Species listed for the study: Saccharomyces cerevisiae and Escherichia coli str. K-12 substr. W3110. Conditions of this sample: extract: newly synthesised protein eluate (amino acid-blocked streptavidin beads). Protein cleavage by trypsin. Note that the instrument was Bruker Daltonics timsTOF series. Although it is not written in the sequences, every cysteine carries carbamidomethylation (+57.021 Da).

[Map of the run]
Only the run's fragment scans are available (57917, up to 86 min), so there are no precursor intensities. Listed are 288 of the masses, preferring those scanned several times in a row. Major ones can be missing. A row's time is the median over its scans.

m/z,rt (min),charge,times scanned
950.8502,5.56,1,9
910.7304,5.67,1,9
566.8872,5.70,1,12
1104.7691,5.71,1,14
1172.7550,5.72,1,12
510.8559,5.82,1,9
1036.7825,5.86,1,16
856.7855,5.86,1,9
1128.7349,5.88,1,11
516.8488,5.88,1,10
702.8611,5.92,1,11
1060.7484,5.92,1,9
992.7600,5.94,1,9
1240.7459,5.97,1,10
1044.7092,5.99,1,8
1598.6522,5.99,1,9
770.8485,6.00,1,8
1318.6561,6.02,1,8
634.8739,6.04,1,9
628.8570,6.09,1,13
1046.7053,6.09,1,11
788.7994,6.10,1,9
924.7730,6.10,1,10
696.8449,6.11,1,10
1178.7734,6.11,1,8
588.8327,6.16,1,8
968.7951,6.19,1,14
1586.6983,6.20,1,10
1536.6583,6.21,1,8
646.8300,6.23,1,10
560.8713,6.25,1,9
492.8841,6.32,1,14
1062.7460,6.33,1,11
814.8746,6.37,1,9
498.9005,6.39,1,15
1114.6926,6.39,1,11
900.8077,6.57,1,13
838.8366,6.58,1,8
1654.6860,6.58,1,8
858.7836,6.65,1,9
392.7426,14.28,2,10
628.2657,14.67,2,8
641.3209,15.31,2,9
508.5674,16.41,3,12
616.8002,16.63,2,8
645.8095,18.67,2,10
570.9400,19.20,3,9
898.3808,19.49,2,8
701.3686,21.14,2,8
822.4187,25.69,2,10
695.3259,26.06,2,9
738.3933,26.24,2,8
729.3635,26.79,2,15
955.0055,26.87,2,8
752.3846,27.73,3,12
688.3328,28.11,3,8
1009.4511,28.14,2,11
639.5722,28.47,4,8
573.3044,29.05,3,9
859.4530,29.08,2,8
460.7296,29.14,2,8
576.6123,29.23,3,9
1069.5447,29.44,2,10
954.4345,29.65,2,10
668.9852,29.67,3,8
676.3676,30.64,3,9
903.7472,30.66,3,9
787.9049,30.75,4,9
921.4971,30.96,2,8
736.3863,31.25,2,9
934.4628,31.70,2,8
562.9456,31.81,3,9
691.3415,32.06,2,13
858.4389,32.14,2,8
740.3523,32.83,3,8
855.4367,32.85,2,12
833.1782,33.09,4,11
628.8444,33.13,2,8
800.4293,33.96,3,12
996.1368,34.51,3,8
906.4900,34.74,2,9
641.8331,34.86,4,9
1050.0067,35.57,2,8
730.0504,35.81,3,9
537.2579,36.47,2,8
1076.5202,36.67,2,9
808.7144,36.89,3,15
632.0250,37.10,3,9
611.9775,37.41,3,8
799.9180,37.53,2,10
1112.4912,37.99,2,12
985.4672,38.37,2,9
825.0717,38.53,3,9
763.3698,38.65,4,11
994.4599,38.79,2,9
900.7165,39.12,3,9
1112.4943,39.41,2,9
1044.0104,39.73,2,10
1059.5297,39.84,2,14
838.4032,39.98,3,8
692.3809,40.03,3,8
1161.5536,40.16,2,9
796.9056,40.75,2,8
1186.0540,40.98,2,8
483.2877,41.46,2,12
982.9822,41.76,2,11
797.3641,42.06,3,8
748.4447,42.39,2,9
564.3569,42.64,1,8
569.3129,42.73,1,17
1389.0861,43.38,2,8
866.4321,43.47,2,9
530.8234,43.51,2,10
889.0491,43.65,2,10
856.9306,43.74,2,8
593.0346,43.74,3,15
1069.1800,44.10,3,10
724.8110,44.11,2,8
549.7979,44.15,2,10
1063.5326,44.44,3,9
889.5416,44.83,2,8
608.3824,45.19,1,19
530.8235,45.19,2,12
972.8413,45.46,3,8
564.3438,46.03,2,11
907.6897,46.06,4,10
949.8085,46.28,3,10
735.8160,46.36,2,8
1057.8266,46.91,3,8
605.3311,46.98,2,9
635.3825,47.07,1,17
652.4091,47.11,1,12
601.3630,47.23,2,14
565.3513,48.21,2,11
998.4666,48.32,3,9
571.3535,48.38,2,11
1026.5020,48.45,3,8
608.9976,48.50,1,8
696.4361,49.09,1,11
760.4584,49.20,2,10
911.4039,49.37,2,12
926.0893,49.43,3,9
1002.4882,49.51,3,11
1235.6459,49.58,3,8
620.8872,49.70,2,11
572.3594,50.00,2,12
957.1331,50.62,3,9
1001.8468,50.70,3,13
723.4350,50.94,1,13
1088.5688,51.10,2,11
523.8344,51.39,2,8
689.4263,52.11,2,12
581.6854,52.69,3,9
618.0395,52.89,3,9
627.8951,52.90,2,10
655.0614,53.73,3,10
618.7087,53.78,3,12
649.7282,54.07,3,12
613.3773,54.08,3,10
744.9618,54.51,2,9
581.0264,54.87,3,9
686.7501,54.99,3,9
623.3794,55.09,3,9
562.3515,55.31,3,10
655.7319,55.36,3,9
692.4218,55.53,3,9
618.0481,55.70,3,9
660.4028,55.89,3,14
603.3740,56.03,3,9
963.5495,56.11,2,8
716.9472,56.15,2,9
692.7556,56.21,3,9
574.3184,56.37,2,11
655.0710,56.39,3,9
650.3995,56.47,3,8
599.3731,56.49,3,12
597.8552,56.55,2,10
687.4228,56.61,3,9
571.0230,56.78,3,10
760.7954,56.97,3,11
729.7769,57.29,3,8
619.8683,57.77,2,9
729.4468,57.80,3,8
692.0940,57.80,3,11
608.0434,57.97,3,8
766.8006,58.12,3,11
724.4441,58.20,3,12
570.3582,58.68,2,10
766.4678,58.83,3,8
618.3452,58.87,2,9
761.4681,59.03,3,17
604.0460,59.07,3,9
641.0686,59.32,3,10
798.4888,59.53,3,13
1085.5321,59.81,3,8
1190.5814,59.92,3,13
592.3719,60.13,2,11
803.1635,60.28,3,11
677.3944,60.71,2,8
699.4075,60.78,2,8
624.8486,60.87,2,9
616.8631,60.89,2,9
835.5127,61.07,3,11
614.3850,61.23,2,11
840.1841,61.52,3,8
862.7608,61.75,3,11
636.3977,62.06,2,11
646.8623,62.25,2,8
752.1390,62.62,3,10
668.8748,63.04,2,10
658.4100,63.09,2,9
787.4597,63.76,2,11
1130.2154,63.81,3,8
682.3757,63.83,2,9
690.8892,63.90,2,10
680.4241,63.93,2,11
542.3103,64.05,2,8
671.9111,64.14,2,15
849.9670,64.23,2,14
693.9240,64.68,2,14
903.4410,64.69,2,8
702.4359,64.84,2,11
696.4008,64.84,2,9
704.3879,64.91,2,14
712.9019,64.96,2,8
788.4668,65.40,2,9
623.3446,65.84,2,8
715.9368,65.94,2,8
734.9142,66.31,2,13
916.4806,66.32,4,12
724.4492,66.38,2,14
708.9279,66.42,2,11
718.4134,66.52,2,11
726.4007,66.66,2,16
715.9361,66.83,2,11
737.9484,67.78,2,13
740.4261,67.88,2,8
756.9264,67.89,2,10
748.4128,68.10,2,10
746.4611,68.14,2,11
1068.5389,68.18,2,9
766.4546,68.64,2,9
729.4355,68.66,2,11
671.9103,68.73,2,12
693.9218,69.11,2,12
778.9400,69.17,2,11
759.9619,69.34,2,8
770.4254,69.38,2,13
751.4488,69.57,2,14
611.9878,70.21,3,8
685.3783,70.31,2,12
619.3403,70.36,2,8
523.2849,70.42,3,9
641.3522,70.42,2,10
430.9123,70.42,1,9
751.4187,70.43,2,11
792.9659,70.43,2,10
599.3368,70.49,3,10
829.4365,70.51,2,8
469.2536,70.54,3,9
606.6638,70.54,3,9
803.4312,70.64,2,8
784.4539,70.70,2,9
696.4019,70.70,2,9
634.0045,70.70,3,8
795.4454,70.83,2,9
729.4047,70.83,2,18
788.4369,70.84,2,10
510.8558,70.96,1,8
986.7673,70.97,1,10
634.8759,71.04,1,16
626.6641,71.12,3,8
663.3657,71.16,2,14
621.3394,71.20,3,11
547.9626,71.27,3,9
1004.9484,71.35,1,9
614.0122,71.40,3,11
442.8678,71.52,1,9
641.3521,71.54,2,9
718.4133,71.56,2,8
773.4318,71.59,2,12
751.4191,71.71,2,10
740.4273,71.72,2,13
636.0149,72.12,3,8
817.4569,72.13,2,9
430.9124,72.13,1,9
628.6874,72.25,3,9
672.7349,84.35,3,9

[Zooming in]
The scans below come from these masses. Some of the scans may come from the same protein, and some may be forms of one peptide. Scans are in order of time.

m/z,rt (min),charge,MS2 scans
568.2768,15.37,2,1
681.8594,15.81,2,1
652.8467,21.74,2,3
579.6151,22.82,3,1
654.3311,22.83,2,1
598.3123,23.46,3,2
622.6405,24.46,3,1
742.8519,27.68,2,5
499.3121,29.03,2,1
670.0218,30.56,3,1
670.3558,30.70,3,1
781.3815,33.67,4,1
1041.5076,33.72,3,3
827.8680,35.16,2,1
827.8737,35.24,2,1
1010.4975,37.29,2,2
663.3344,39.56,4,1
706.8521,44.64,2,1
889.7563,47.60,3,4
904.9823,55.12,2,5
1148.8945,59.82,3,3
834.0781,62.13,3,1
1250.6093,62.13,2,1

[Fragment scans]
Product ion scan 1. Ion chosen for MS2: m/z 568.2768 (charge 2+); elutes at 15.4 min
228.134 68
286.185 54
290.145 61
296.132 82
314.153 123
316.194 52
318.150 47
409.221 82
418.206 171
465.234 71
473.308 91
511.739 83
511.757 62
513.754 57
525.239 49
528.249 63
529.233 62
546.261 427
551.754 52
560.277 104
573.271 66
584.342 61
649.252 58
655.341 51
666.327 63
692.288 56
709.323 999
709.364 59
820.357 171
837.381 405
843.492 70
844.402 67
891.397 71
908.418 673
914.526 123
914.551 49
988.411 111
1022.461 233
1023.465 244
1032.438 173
Rank 1: INAQYQGADR - 99%
Fragment annotation: 290.145 is y(2), 418.206 is y(4), 546.261 is y(5), 709.323 is y(6), 837.381 is y(7), 908.418 is y(8), 1022.461 is y(9), 511.739 is y(9)(2+), 228.134 is b(2), 528.249 is y(5)-H2O, 529.233 is y(5)-NH3, 820.357 is y(7)-NH3, 891.397 is y(8)-NH3, 409.221 is b(4)-H2O, 1023.465 is y(9) M+1

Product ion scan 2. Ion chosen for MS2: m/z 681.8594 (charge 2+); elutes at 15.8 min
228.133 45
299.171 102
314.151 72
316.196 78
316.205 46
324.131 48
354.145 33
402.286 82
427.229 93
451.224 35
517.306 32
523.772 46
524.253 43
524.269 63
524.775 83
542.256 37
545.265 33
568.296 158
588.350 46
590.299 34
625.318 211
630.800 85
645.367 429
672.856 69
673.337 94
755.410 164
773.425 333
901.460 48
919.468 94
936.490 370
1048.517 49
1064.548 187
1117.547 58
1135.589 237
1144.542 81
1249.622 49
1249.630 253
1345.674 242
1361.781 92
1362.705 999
Relative to scan 1, this peptide measures about 227.17 Da heavier. Recurring here: that scan's b(2). Shifted by that mass: that scan's y(2) to 517.306 (y(4) here), y(4) to 645.367 (y(6) here), y(5) to 773.425 (y(7) here), y(6) to 936.490 (y(8) here), y(7) to 1064.548 (y(9) here).
Rank 1: INAQYQGADRVK - 99%
Fragment annotation: 402.286 is y(3), 517.306 is y(4), 588.350 is y(5), 645.367 is y(6), 773.425 is y(7), 936.490 is y(8), 1064.548 is y(9), 1135.589 is y(10), 568.296 is y(10)(2+), 1249.630 is y(11), 625.318 is y(11)(2+), 228.133 is b(2), 299.171 is b(3), 427.229 is b(4), 590.299 is b(5), 1117.547 is b(10), 755.410 is y(7)-H2O, 919.468 is y(8)-NH3, 523.772 is y(9)-H2O(2+), 524.269 is y(9)-NH3(2+), 672.856 is p-H2O(2+), 1362.705 is p

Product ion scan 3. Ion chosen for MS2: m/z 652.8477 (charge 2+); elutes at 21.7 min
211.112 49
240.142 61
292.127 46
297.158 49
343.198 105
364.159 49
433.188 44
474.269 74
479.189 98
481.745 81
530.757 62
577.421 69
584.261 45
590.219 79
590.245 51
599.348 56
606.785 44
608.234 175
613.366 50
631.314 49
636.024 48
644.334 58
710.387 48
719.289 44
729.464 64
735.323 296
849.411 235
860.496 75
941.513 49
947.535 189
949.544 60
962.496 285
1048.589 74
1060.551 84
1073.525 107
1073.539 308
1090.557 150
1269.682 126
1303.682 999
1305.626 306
Rank 1: TLQLIKEN(+0.98)GCK - 99%
Fragment annotation: 364.159 is y(3), 479.189 is y(4), 608.234 is y(5), 849.411 is y(7), 962.496 is y(8), 481.745 is y(8)(2+), 1090.557 is y(9), 343.198 is b(3), 941.513 is b(8), 590.219 is y(5)-H2O, 719.289 is y(6)-NH3, 1073.525 is y(9)-NH3, 644.334 is p-NH3(2+)

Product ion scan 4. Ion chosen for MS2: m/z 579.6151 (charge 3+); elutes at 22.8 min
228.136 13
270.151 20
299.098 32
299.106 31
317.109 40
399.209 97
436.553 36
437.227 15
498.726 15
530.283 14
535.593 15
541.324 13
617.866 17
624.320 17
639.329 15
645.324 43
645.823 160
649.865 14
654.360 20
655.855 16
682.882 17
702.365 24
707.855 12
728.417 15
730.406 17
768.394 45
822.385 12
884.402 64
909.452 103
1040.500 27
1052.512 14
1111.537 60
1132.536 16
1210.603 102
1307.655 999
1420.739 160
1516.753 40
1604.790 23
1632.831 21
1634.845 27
Rank 1: DSNLPVARPSWDHSR - 99%
Fragment annotation: 399.209 is y(3), 884.402 is y(7), 1040.500 is y(8), 1111.537 is y(9), 1210.603 is y(10), 1307.655 is y(11), 1420.739 is y(12), 317.109 is b(3), 645.324 is y(11)-H2O(2+), 645.823 is y(11)-NH3(2+), 702.365 is y(12)-NH3(2+), 1604.790 is y(14)-NH3, 299.098 is b(3)-H2O, 228.136 is int. NL

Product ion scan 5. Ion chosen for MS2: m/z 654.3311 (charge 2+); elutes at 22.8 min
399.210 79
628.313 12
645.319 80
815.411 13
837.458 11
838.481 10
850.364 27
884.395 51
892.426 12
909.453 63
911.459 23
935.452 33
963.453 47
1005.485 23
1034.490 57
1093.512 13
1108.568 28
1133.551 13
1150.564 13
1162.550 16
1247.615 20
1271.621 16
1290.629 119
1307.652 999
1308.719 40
Rank 1: PVARPSWDHSR - 75%; other - 25%
Fragment annotation: 399.210 is y(3), 884.395 is y(7), 909.453 is b(8), 1133.551 is b(10), 1093.512 is y(9)-H2O, 892.426 is b(8)-NH3, 645.319 is p-H2O(2+), 1307.652 is p

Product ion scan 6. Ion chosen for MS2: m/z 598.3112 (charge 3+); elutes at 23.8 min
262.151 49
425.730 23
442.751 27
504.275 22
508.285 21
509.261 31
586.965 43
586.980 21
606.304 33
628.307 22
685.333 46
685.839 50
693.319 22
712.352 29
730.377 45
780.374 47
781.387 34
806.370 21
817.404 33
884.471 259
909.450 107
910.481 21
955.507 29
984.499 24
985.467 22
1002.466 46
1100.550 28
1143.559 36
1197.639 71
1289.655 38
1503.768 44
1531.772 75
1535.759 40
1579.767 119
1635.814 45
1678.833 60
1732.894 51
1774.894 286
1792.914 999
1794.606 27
Rank 1: PVARPSWDHSRLESR - 75%; other - 25%
Fragment annotation: 262.151 is y(2), 504.275 is y(4), 884.471 is y(7), 685.333 is y(11)(2+), 509.261 is y(12)(3+), 909.450 is b(8), 1289.655 is b(11), 1531.772 is b(13), 730.377 is y(6)-NH3, 1579.767 is y(13)-NH3, 1678.833 is y(14)-NH3, 1792.914 is p, 685.839 is y(11)(2+) M+1

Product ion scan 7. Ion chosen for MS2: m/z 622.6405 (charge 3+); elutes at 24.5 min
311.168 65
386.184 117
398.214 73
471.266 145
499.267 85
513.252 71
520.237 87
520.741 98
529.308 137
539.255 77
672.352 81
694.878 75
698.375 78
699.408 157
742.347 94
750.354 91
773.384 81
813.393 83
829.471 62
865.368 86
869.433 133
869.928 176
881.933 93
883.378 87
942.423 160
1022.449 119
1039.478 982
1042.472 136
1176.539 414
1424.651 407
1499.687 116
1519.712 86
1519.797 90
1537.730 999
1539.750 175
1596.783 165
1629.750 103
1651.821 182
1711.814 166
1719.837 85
Rank 1: GASIITFHPEASEHVDR - 99%
Fragment annotation: 742.347 is y(6), 813.393 is y(7), 942.423 is y(8), 1039.478 is y(9), 520.237 is y(9)(2+), 1176.539 is y(10), 1424.651 is y(12), 1537.730 is y(13), 869.433 is y(15)(2+), 1022.449 is y(9)-NH3, 1519.712 is y(13)-H2O, 1719.837 is y(15)-H2O, 311.168 is b(4)-H2O, 386.184 is int. TFH, 499.267 is int. ITFH, 520.741 is y(9)(2+) M+1, 869.928 is y(15)(2+) M+1

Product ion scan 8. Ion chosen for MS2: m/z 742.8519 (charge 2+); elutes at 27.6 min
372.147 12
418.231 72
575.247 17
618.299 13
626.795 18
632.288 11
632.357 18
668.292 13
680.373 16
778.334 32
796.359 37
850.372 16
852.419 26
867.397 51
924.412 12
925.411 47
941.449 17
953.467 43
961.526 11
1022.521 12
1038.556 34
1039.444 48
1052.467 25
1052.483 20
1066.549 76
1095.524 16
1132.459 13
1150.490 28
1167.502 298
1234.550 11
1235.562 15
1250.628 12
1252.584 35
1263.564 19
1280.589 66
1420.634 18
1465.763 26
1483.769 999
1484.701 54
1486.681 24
Rank 1: M(+15.99)SDPIVTSSKM(+15.99)EK - 30%; other - 70%
Fragment annotation: 1038.556 is y(9), 1250.628 is y(11), 1484.701 is p

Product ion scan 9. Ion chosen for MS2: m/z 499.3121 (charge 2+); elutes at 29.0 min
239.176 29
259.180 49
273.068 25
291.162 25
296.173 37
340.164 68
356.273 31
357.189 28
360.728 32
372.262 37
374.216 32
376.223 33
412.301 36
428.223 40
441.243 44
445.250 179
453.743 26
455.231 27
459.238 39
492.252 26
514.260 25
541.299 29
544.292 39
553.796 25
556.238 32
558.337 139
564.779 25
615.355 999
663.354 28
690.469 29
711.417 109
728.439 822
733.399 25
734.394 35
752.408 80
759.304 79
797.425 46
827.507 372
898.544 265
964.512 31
Rank 1: VAVLGLAQAR - 99%
Fragment annotation: 374.216 is y(3), 445.250 is y(4), 558.337 is y(5), 615.355 is y(6), 728.439 is y(7), 827.507 is y(8), 898.544 is y(9), 357.189 is y(3)-NH3, 428.223 is y(4)-NH3, 711.417 is y(7)-NH3

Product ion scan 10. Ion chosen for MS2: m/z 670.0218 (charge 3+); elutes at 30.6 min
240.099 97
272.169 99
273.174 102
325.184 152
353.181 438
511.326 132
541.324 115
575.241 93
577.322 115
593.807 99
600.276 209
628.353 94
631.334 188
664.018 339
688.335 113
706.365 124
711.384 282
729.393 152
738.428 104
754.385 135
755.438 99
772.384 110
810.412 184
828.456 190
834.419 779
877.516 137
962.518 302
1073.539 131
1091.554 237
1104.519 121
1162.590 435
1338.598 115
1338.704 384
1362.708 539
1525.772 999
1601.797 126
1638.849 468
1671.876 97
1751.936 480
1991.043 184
Rank 1: QQLLYTVAEKGAESTELK - 99%
Fragment annotation: 577.322 is y(5), 706.365 is y(6), 834.419 is y(8), 962.518 is y(9), 1091.554 is y(10), 1162.590 is y(11), 631.334 is y(12)(2+), 1362.708 is y(13), 1525.772 is y(14), 1638.849 is y(15), 1751.936 is y(16), 810.412 is b(15)(2+), 1073.539 is y(10)-H2O, 754.385 is y(14)-H2O(2+), 240.099 is b(2)-NH3, 353.181 is b(3)-NH3, 729.393 is b(6)-H2O, 828.456 is b(7)-H2O, 1601.797 is b(15)-H2O, 664.018 is p-H2O(3+)

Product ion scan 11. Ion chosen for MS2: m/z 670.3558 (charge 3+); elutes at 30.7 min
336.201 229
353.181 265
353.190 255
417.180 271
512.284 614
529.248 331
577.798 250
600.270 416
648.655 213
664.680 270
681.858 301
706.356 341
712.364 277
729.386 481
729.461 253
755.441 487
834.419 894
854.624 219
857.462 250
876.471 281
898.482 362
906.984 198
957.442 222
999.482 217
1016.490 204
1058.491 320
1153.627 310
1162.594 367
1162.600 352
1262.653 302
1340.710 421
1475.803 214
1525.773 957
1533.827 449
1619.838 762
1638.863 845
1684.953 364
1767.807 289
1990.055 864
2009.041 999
Rank 1: QQLLYTVAEKGAESTELK selected as M+1 - 90%
Fragment annotation: 706.356 is y(6), 834.419 is y(8), 1162.594 is y(11), 681.858 is y(13)(2+), 1525.773 is y(14), 1638.863 is y(15), 876.471 is y(16)(2+), 1619.838 is b(15), 353.181 is b(3)-NH3, 729.386 is b(6)-H2O

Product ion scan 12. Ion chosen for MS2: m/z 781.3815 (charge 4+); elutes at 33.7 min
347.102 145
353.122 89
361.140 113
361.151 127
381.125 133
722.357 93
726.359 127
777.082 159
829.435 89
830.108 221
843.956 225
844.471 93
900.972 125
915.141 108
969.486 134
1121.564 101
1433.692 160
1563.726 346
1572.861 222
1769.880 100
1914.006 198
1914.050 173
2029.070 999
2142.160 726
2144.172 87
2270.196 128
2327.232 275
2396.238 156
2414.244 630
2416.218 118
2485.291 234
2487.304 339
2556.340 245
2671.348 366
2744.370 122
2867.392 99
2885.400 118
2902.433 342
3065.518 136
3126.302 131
Rank 1: GYCADAASGQLDLNNPLIKHDLENPTAPK - 99%
Fragment annotation: 1121.564 is y(10), 1572.861 is y(14), 843.956 is y(15)(2+), 900.972 is y(16)(2+), 1914.050 is y(17), 2029.070 is y(18), 2142.160 is y(19), 2270.196 is y(20), 2327.232 is y(21), 2414.244 is y(22), 2485.291 is y(23), 2556.340 is y(24), 2671.348 is y(25), 2902.433 is y(27), 726.359 is y(27)(4+), 3065.518 is y(28), 381.125 is b(3), 2396.238 is y(22)-H2O, 2885.400 is y(27)-NH3, 353.122 is a(3), 347.102 is int. CAD

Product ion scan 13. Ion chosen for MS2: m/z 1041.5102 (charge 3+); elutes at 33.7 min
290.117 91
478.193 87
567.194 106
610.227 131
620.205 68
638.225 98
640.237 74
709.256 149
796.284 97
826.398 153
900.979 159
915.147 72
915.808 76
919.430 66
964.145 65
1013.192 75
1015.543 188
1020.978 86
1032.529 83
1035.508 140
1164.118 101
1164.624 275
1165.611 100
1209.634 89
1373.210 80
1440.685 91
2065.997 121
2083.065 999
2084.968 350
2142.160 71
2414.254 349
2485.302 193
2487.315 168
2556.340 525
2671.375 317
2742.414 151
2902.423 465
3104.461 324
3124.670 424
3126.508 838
The same neutral mass as scan 12, at another charge and at about the same time. Shared peaks include that scan's y(16)(2+), y(19), y(22), y(23), y(24), y(25) and y(27).
Rank 1: GYCADAASGQLDLNNPLIKHDLENPTAPK - 90%
Fragment annotation: 900.979 is y(16)(2+), 2142.160 is y(19), 1164.118 is y(21)(2+), 2414.254 is y(22), 2485.302 is y(23), 2556.340 is y(24), 2671.375 is y(25), 2742.414 is y(26), 2902.423 is y(27), 567.194 is b(5), 638.225 is b(6), 709.256 is b(7), 796.284 is b(8), 620.205 is b(6)-H2O, 610.227 is a(6), 1035.508 is p-H2O(3+), 1164.624 is y(21)(2+) M+1

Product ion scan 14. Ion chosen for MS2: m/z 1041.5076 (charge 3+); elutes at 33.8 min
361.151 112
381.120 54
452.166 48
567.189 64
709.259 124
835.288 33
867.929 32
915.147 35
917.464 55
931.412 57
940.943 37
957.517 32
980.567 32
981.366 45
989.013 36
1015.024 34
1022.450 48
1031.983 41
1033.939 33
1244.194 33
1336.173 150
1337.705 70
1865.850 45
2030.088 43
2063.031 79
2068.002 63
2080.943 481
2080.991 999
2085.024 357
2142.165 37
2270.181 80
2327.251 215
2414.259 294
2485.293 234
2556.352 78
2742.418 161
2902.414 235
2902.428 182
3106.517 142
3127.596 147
Same neutral mass as scan 12, in a different charge state and at about the same time. Recurring here: that scan's b(3), y(19), y(20), y(21), y(22), y(23), y(24) and y(27).
Rank 1: GYCADAASGQLDLNNPLIKHDLENPTAPK - 90%
Fragment annotation: 957.517 is y(17)(2+), 1015.024 is y(18)(2+), 2142.165 is y(19), 2270.181 is y(20), 2327.251 is y(21), 2414.259 is y(22), 2485.293 is y(23), 2556.352 is y(24), 1336.173 is y(25)(2+), 2742.418 is y(26), 2902.428 is y(27), 381.120 is b(3), 452.166 is b(4), 567.189 is b(5), 709.259 is b(7), 981.366 is b(10), 835.288 is b(9)-H2O

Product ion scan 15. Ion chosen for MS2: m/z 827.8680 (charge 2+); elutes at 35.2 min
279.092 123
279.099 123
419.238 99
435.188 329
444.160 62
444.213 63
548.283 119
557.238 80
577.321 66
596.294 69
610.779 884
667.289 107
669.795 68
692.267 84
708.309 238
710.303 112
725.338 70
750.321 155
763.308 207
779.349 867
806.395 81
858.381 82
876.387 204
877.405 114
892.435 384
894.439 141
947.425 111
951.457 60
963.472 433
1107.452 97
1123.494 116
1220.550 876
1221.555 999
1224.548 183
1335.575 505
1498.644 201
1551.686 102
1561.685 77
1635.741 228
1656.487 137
Rank 1: GVYDPCAIACEPFR - 99%
Fragment annotation: 419.238 is y(3), 548.283 is y(4), 708.309 is y(5), 779.349 is y(6), 892.435 is y(7), 963.472 is y(8), 1123.494 is y(9), 1220.550 is y(10), 610.779 is y(10)(2+), 1335.575 is y(11), 1498.644 is y(12), 435.188 is b(4), 692.267 is b(6), 763.308 is b(7), 876.387 is b(8), 947.425 is b(9), 1107.452 is b(10), 858.381 is b(8)-H2O, 1221.555 is y(10) M+1

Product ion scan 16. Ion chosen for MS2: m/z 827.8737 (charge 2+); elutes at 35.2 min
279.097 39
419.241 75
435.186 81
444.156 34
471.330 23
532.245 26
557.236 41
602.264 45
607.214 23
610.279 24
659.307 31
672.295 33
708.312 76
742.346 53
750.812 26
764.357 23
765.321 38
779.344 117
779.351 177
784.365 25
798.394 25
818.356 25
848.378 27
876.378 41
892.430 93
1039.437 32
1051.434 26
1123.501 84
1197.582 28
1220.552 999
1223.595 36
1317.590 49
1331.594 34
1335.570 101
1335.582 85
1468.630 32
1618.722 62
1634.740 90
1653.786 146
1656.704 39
Same precursor as scan 15 and at about the same time. Recurring here: scan 15's b(8), y(3), y(5), y(6), y(7), y(9), y(10) and y(11).
Rank 1: GVYDPCAIACEPFR - 99%
Fragment annotation: 419.241 is y(3), 708.312 is y(5), 779.351 is y(6), 892.430 is y(7), 1123.501 is y(9), 1220.552 is y(10), 1335.582 is y(11), 435.186 is b(4), 532.245 is b(5), 876.378 is b(8), 602.264 is y(10)-NH3(2+), 1317.590 is y(11)-H2O, 279.097 is int. YD, 444.156 is int. DPCA

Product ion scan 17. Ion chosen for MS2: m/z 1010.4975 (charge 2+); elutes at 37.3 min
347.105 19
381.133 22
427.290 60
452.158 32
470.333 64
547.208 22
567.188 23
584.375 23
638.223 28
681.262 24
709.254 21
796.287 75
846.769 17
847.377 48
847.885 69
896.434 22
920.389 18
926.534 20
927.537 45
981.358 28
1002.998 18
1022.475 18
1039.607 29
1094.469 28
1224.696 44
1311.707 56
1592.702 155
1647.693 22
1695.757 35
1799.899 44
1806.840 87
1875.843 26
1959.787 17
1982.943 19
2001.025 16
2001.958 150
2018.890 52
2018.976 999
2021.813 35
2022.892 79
Relative to scan 12, the neutral mass is about 1102.52 Da lighter. Moved by the same mass: that scan's y(14) to 470.333 (y(4) here), y(18) to 926.534 (y(8) here), y(21) to 1224.696 (y(11) here), y(22) to 1311.707 (y(12) here), y(27) to 1799.899 (y(17) here).
Rank 1: GYCADAASGQLDLNNPLIK - 99%
Fragment annotation: 470.333 is y(4), 584.375 is y(5), 926.534 is y(8), 1039.607 is y(9), 1224.696 is y(11), 1311.707 is y(12), 1799.899 is y(17), 452.158 is b(4), 567.188 is b(5), 638.223 is b(6), 709.254 is b(7), 796.287 is b(8), 981.358 is b(10), 1094.469 is b(11), 1647.693 is b(16), 681.262 is a(7)

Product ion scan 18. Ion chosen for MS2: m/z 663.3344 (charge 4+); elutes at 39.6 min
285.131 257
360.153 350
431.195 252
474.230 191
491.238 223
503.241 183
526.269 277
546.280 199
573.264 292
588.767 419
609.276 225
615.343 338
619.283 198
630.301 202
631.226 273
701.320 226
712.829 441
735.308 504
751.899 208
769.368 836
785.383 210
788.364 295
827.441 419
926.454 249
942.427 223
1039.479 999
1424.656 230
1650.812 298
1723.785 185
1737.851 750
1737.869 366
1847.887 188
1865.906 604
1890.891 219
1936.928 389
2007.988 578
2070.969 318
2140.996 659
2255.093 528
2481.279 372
Relative to scan 7, this peptide measures about 784.41 Da heavier. Shared peaks include that scan's y(8), y(9) and y(12).
Rank 1: IVPDFAAAGASIITFHPEASEHVDR - 90%
Fragment annotation: 526.269 is y(4), 942.427 is y(8), 1039.479 is y(9), 588.767 is y(10)(2+), 1424.656 is y(12), 712.829 is y(12)(2+), 769.368 is y(13)(2+), 1650.812 is y(14), 1737.851 is y(15), 1865.906 is y(17), 1936.928 is y(18), 2007.988 is y(19), 1847.887 is y(17)-H2O, 285.131 is int. FH, 360.153 is int. PDF, 573.264 is int. PDFAAA

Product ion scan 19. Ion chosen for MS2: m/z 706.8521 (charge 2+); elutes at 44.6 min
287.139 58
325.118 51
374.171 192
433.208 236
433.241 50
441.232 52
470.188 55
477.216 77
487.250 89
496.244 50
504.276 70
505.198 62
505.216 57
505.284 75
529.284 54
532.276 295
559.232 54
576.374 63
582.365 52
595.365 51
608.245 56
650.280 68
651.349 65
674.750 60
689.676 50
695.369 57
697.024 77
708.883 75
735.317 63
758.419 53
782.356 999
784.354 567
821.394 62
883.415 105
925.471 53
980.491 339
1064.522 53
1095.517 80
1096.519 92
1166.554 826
Rank 1: FVADVVPFEMMK - 90%
Fragment annotation: 782.356 is y(6), 980.491 is y(8), 1095.517 is y(9), 1166.554 is y(10), 433.208 is b(4), 532.276 is b(5), 374.171 is int. PFE, 1096.519 is y(9) M+1

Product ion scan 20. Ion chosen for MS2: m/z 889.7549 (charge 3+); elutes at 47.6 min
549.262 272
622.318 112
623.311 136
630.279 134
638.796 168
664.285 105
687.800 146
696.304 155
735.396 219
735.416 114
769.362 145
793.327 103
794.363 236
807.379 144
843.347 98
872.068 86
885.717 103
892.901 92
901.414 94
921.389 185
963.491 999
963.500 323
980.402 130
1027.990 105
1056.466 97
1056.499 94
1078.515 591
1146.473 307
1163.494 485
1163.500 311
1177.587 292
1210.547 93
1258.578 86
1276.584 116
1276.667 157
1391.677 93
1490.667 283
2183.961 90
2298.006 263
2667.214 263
Rank 1: YTQGVDEQGNAIDVVDPMLAEFQK - 99%
Fragment annotation: 622.318 is y(5), 735.396 is y(6), 963.500 is y(8), 1078.515 is y(9), 1177.587 is y(10), 1276.667 is y(11), 1391.677 is y(12), 549.262 is b(5), 664.285 is b(6), 793.327 is b(7), 921.389 is b(8), 1163.494 is b(11), 1276.584 is b(12), 1490.667 is b(14), 1146.473 is b(11)-NH3, 1258.578 is b(12)-H2O

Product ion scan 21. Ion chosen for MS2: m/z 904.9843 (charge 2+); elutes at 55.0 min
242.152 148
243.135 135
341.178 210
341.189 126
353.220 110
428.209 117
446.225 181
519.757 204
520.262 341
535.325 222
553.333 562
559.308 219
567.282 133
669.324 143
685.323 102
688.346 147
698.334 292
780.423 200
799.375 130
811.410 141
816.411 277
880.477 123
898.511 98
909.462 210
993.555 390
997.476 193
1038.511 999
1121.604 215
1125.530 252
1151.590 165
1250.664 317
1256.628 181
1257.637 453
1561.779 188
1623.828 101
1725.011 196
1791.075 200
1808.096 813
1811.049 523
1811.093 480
Rank 1: IVPAATPETLQEIADQL - 90%
Fragment annotation: 446.225 is y(4), 559.308 is y(5), 688.346 is y(6), 816.411 is y(7), 1256.628 is y(11), 553.333 is b(6), 880.477 is b(9), 993.555 is b(10), 1121.604 is b(11), 1250.664 is b(12), 243.135 is y(2)-NH3, 428.209 is y(4)-H2O, 799.375 is y(7)-NH3, 535.325 is b(6)-H2O, 698.334 is int. PETLQE

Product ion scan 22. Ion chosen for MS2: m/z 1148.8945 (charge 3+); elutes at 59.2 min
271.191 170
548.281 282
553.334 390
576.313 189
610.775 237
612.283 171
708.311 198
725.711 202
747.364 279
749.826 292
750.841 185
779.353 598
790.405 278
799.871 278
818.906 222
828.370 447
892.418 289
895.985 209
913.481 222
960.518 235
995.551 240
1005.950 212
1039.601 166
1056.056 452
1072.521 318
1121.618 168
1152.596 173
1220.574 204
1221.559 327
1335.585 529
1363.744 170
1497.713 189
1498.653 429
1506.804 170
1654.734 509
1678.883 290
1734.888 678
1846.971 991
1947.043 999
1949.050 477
Relative to scan 16, the neutral mass is about 1789.93 Da heavier. The peaks in common include that scan's y(5), y(6) and y(11).
Rank 1: IVPAATPETLQEIADQLGVYDPCAIACEPFR - 90%
Fragment annotation: 548.281 is y(4), 708.311 is y(5), 779.353 is y(6), 610.775 is y(10)(2+), 1335.585 is y(11), 1498.653 is y(12), 749.826 is y(12)(2+), 1654.734 is y(14), 1005.950 is y(17)(2+), 553.334 is b(6), 1121.618 is b(11), 1363.744 is b(13), 1947.043 is b(19)

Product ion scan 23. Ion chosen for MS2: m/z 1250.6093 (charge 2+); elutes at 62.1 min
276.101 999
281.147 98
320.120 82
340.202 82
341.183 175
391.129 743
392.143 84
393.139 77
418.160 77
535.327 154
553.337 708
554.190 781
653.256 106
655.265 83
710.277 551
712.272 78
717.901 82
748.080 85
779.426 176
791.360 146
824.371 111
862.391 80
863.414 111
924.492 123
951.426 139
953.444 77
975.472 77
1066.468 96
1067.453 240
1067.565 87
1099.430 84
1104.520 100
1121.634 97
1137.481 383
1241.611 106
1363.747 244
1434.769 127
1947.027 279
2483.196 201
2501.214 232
Against scan 22, this peptide measures about 944.46 Da lighter. Shared peaks include scan 22's b(6), b(11), b(13) and b(19). Moved by the same mass: that scan's y(11) to 391.129 (y(3) here), y(12) to 554.190 (y(4) here), y(14) to 710.277 (y(6) here).
Rank 1: IVPAATPETLQEIADQLGVYDPC - 99%
Fragment annotation: 276.101 is y(2), 391.129 is y(3), 554.190 is y(4), 653.256 is y(5), 710.277 is y(6), 951.426 is y(8), 1066.468 is y(9), 1137.481 is y(10), 553.337 is b(6), 779.426 is b(8), 1121.634 is b(11), 1363.747 is b(13), 1434.769 is b(14), 1947.027 is b(19), 535.327 is b(6)-H2O, 1241.611 is p-H2O(2+), 341.183 is int. PAAT

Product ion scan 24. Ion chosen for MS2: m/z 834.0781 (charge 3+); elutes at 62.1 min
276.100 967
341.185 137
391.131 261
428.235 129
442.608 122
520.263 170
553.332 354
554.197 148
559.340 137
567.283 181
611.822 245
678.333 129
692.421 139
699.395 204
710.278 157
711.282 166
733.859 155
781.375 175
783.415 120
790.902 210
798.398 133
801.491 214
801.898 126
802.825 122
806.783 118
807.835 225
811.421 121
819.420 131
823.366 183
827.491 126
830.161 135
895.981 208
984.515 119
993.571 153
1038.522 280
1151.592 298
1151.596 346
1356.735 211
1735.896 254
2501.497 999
Same neutral mass as scan 23, in a different charge state and at about the same time. The peaks in common include scan 23's b(6), y(2), y(3), y(4) and y(6).
Rank 1: IVPAATPETLQEIADQLGVYDPC - 90%
Fragment annotation: 276.100 is y(2), 391.131 is y(3), 554.197 is y(4), 710.278 is y(6), 823.366 is y(7), 553.332 is b(6), 993.571 is b(10), 341.185 is int. PAAT

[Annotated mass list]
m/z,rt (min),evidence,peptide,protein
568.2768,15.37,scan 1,INAQYQGADR,uxuB
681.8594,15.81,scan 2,INAQYQGADRVK,uxuB
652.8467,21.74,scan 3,TLQLIKEN(+0.98)GCK,rpe
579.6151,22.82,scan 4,DSNLPVARPSWDHSR,uxuB
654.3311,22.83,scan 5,PVARPSWDHSR (uncertain),"uxuB, if the peptide is right"
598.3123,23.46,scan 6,PVARPSWDHSRLESR (uncertain),"uxuB, if the peptide is right"
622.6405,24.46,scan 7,GASIITFHPEASEHVDR,rpe
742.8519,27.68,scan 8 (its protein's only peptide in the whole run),M(+15.99)SDPIVTSSKM(+15.99)EK (only a guess),"BAP3, if the peptide is right (rests on one peptide)"
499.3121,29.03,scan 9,VAVLGLAQAR,uxuB
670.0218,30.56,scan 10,QQLLYTVAEKGAESTELK,uxuB
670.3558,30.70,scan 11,QQLLYTVAEKGAESTELK selected as M+1,uxuB
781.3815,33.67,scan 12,GYCADAASGQLDLNNPLIKHDLENPTAPK,uxuB
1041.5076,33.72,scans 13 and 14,GYCADAASGQLDLNNPLIKHDLENPTAPK,uxuB
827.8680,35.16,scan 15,GVYDPCAIACEPFR,uxuB
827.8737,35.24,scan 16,GVYDPCAIACEPFR,uxuB
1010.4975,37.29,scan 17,GYCADAASGQLDLNNPLIK,uxuB
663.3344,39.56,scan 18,IVPDFAAAGASIITFHPEASEHVDR,rpe
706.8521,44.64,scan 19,FVADVVPFEMMK,uxuB
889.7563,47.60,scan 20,YTQGVDEQGNAIDVVDPMLAEFQK,uxuB
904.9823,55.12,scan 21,IVPAATPETLQEIADQL,uxuB
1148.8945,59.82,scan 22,IVPAATPETLQEIADQLGVYDPCAIACEPFR,uxuB
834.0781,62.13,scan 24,IVPAATPETLQEIADQLGVYDPC,uxuB
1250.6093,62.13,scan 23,IVPAATPETLQEIADQLGVYDPC,uxuB

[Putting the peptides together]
- Scans 1, 2, 4, 9, 10, 11, 12, 13, 14, 15, 16, 17, 19, 20, 21, 22, 23 and 24: 13 peptides of D-mannonate oxidoreductase (uxuB, P39160). These scans cover residues 6-20, 75-92, 131-159, 197-206, 228-258, 280-291 and 409-444 of its 486 residues. Scans 5 and 6 may belong here too.
- Scans 3, 7 and 18: 3 peptides of Ribulose-phosphate 3-epimerase (rpe, P0AG09). These scans cover residues 77-112 of its 225 residues.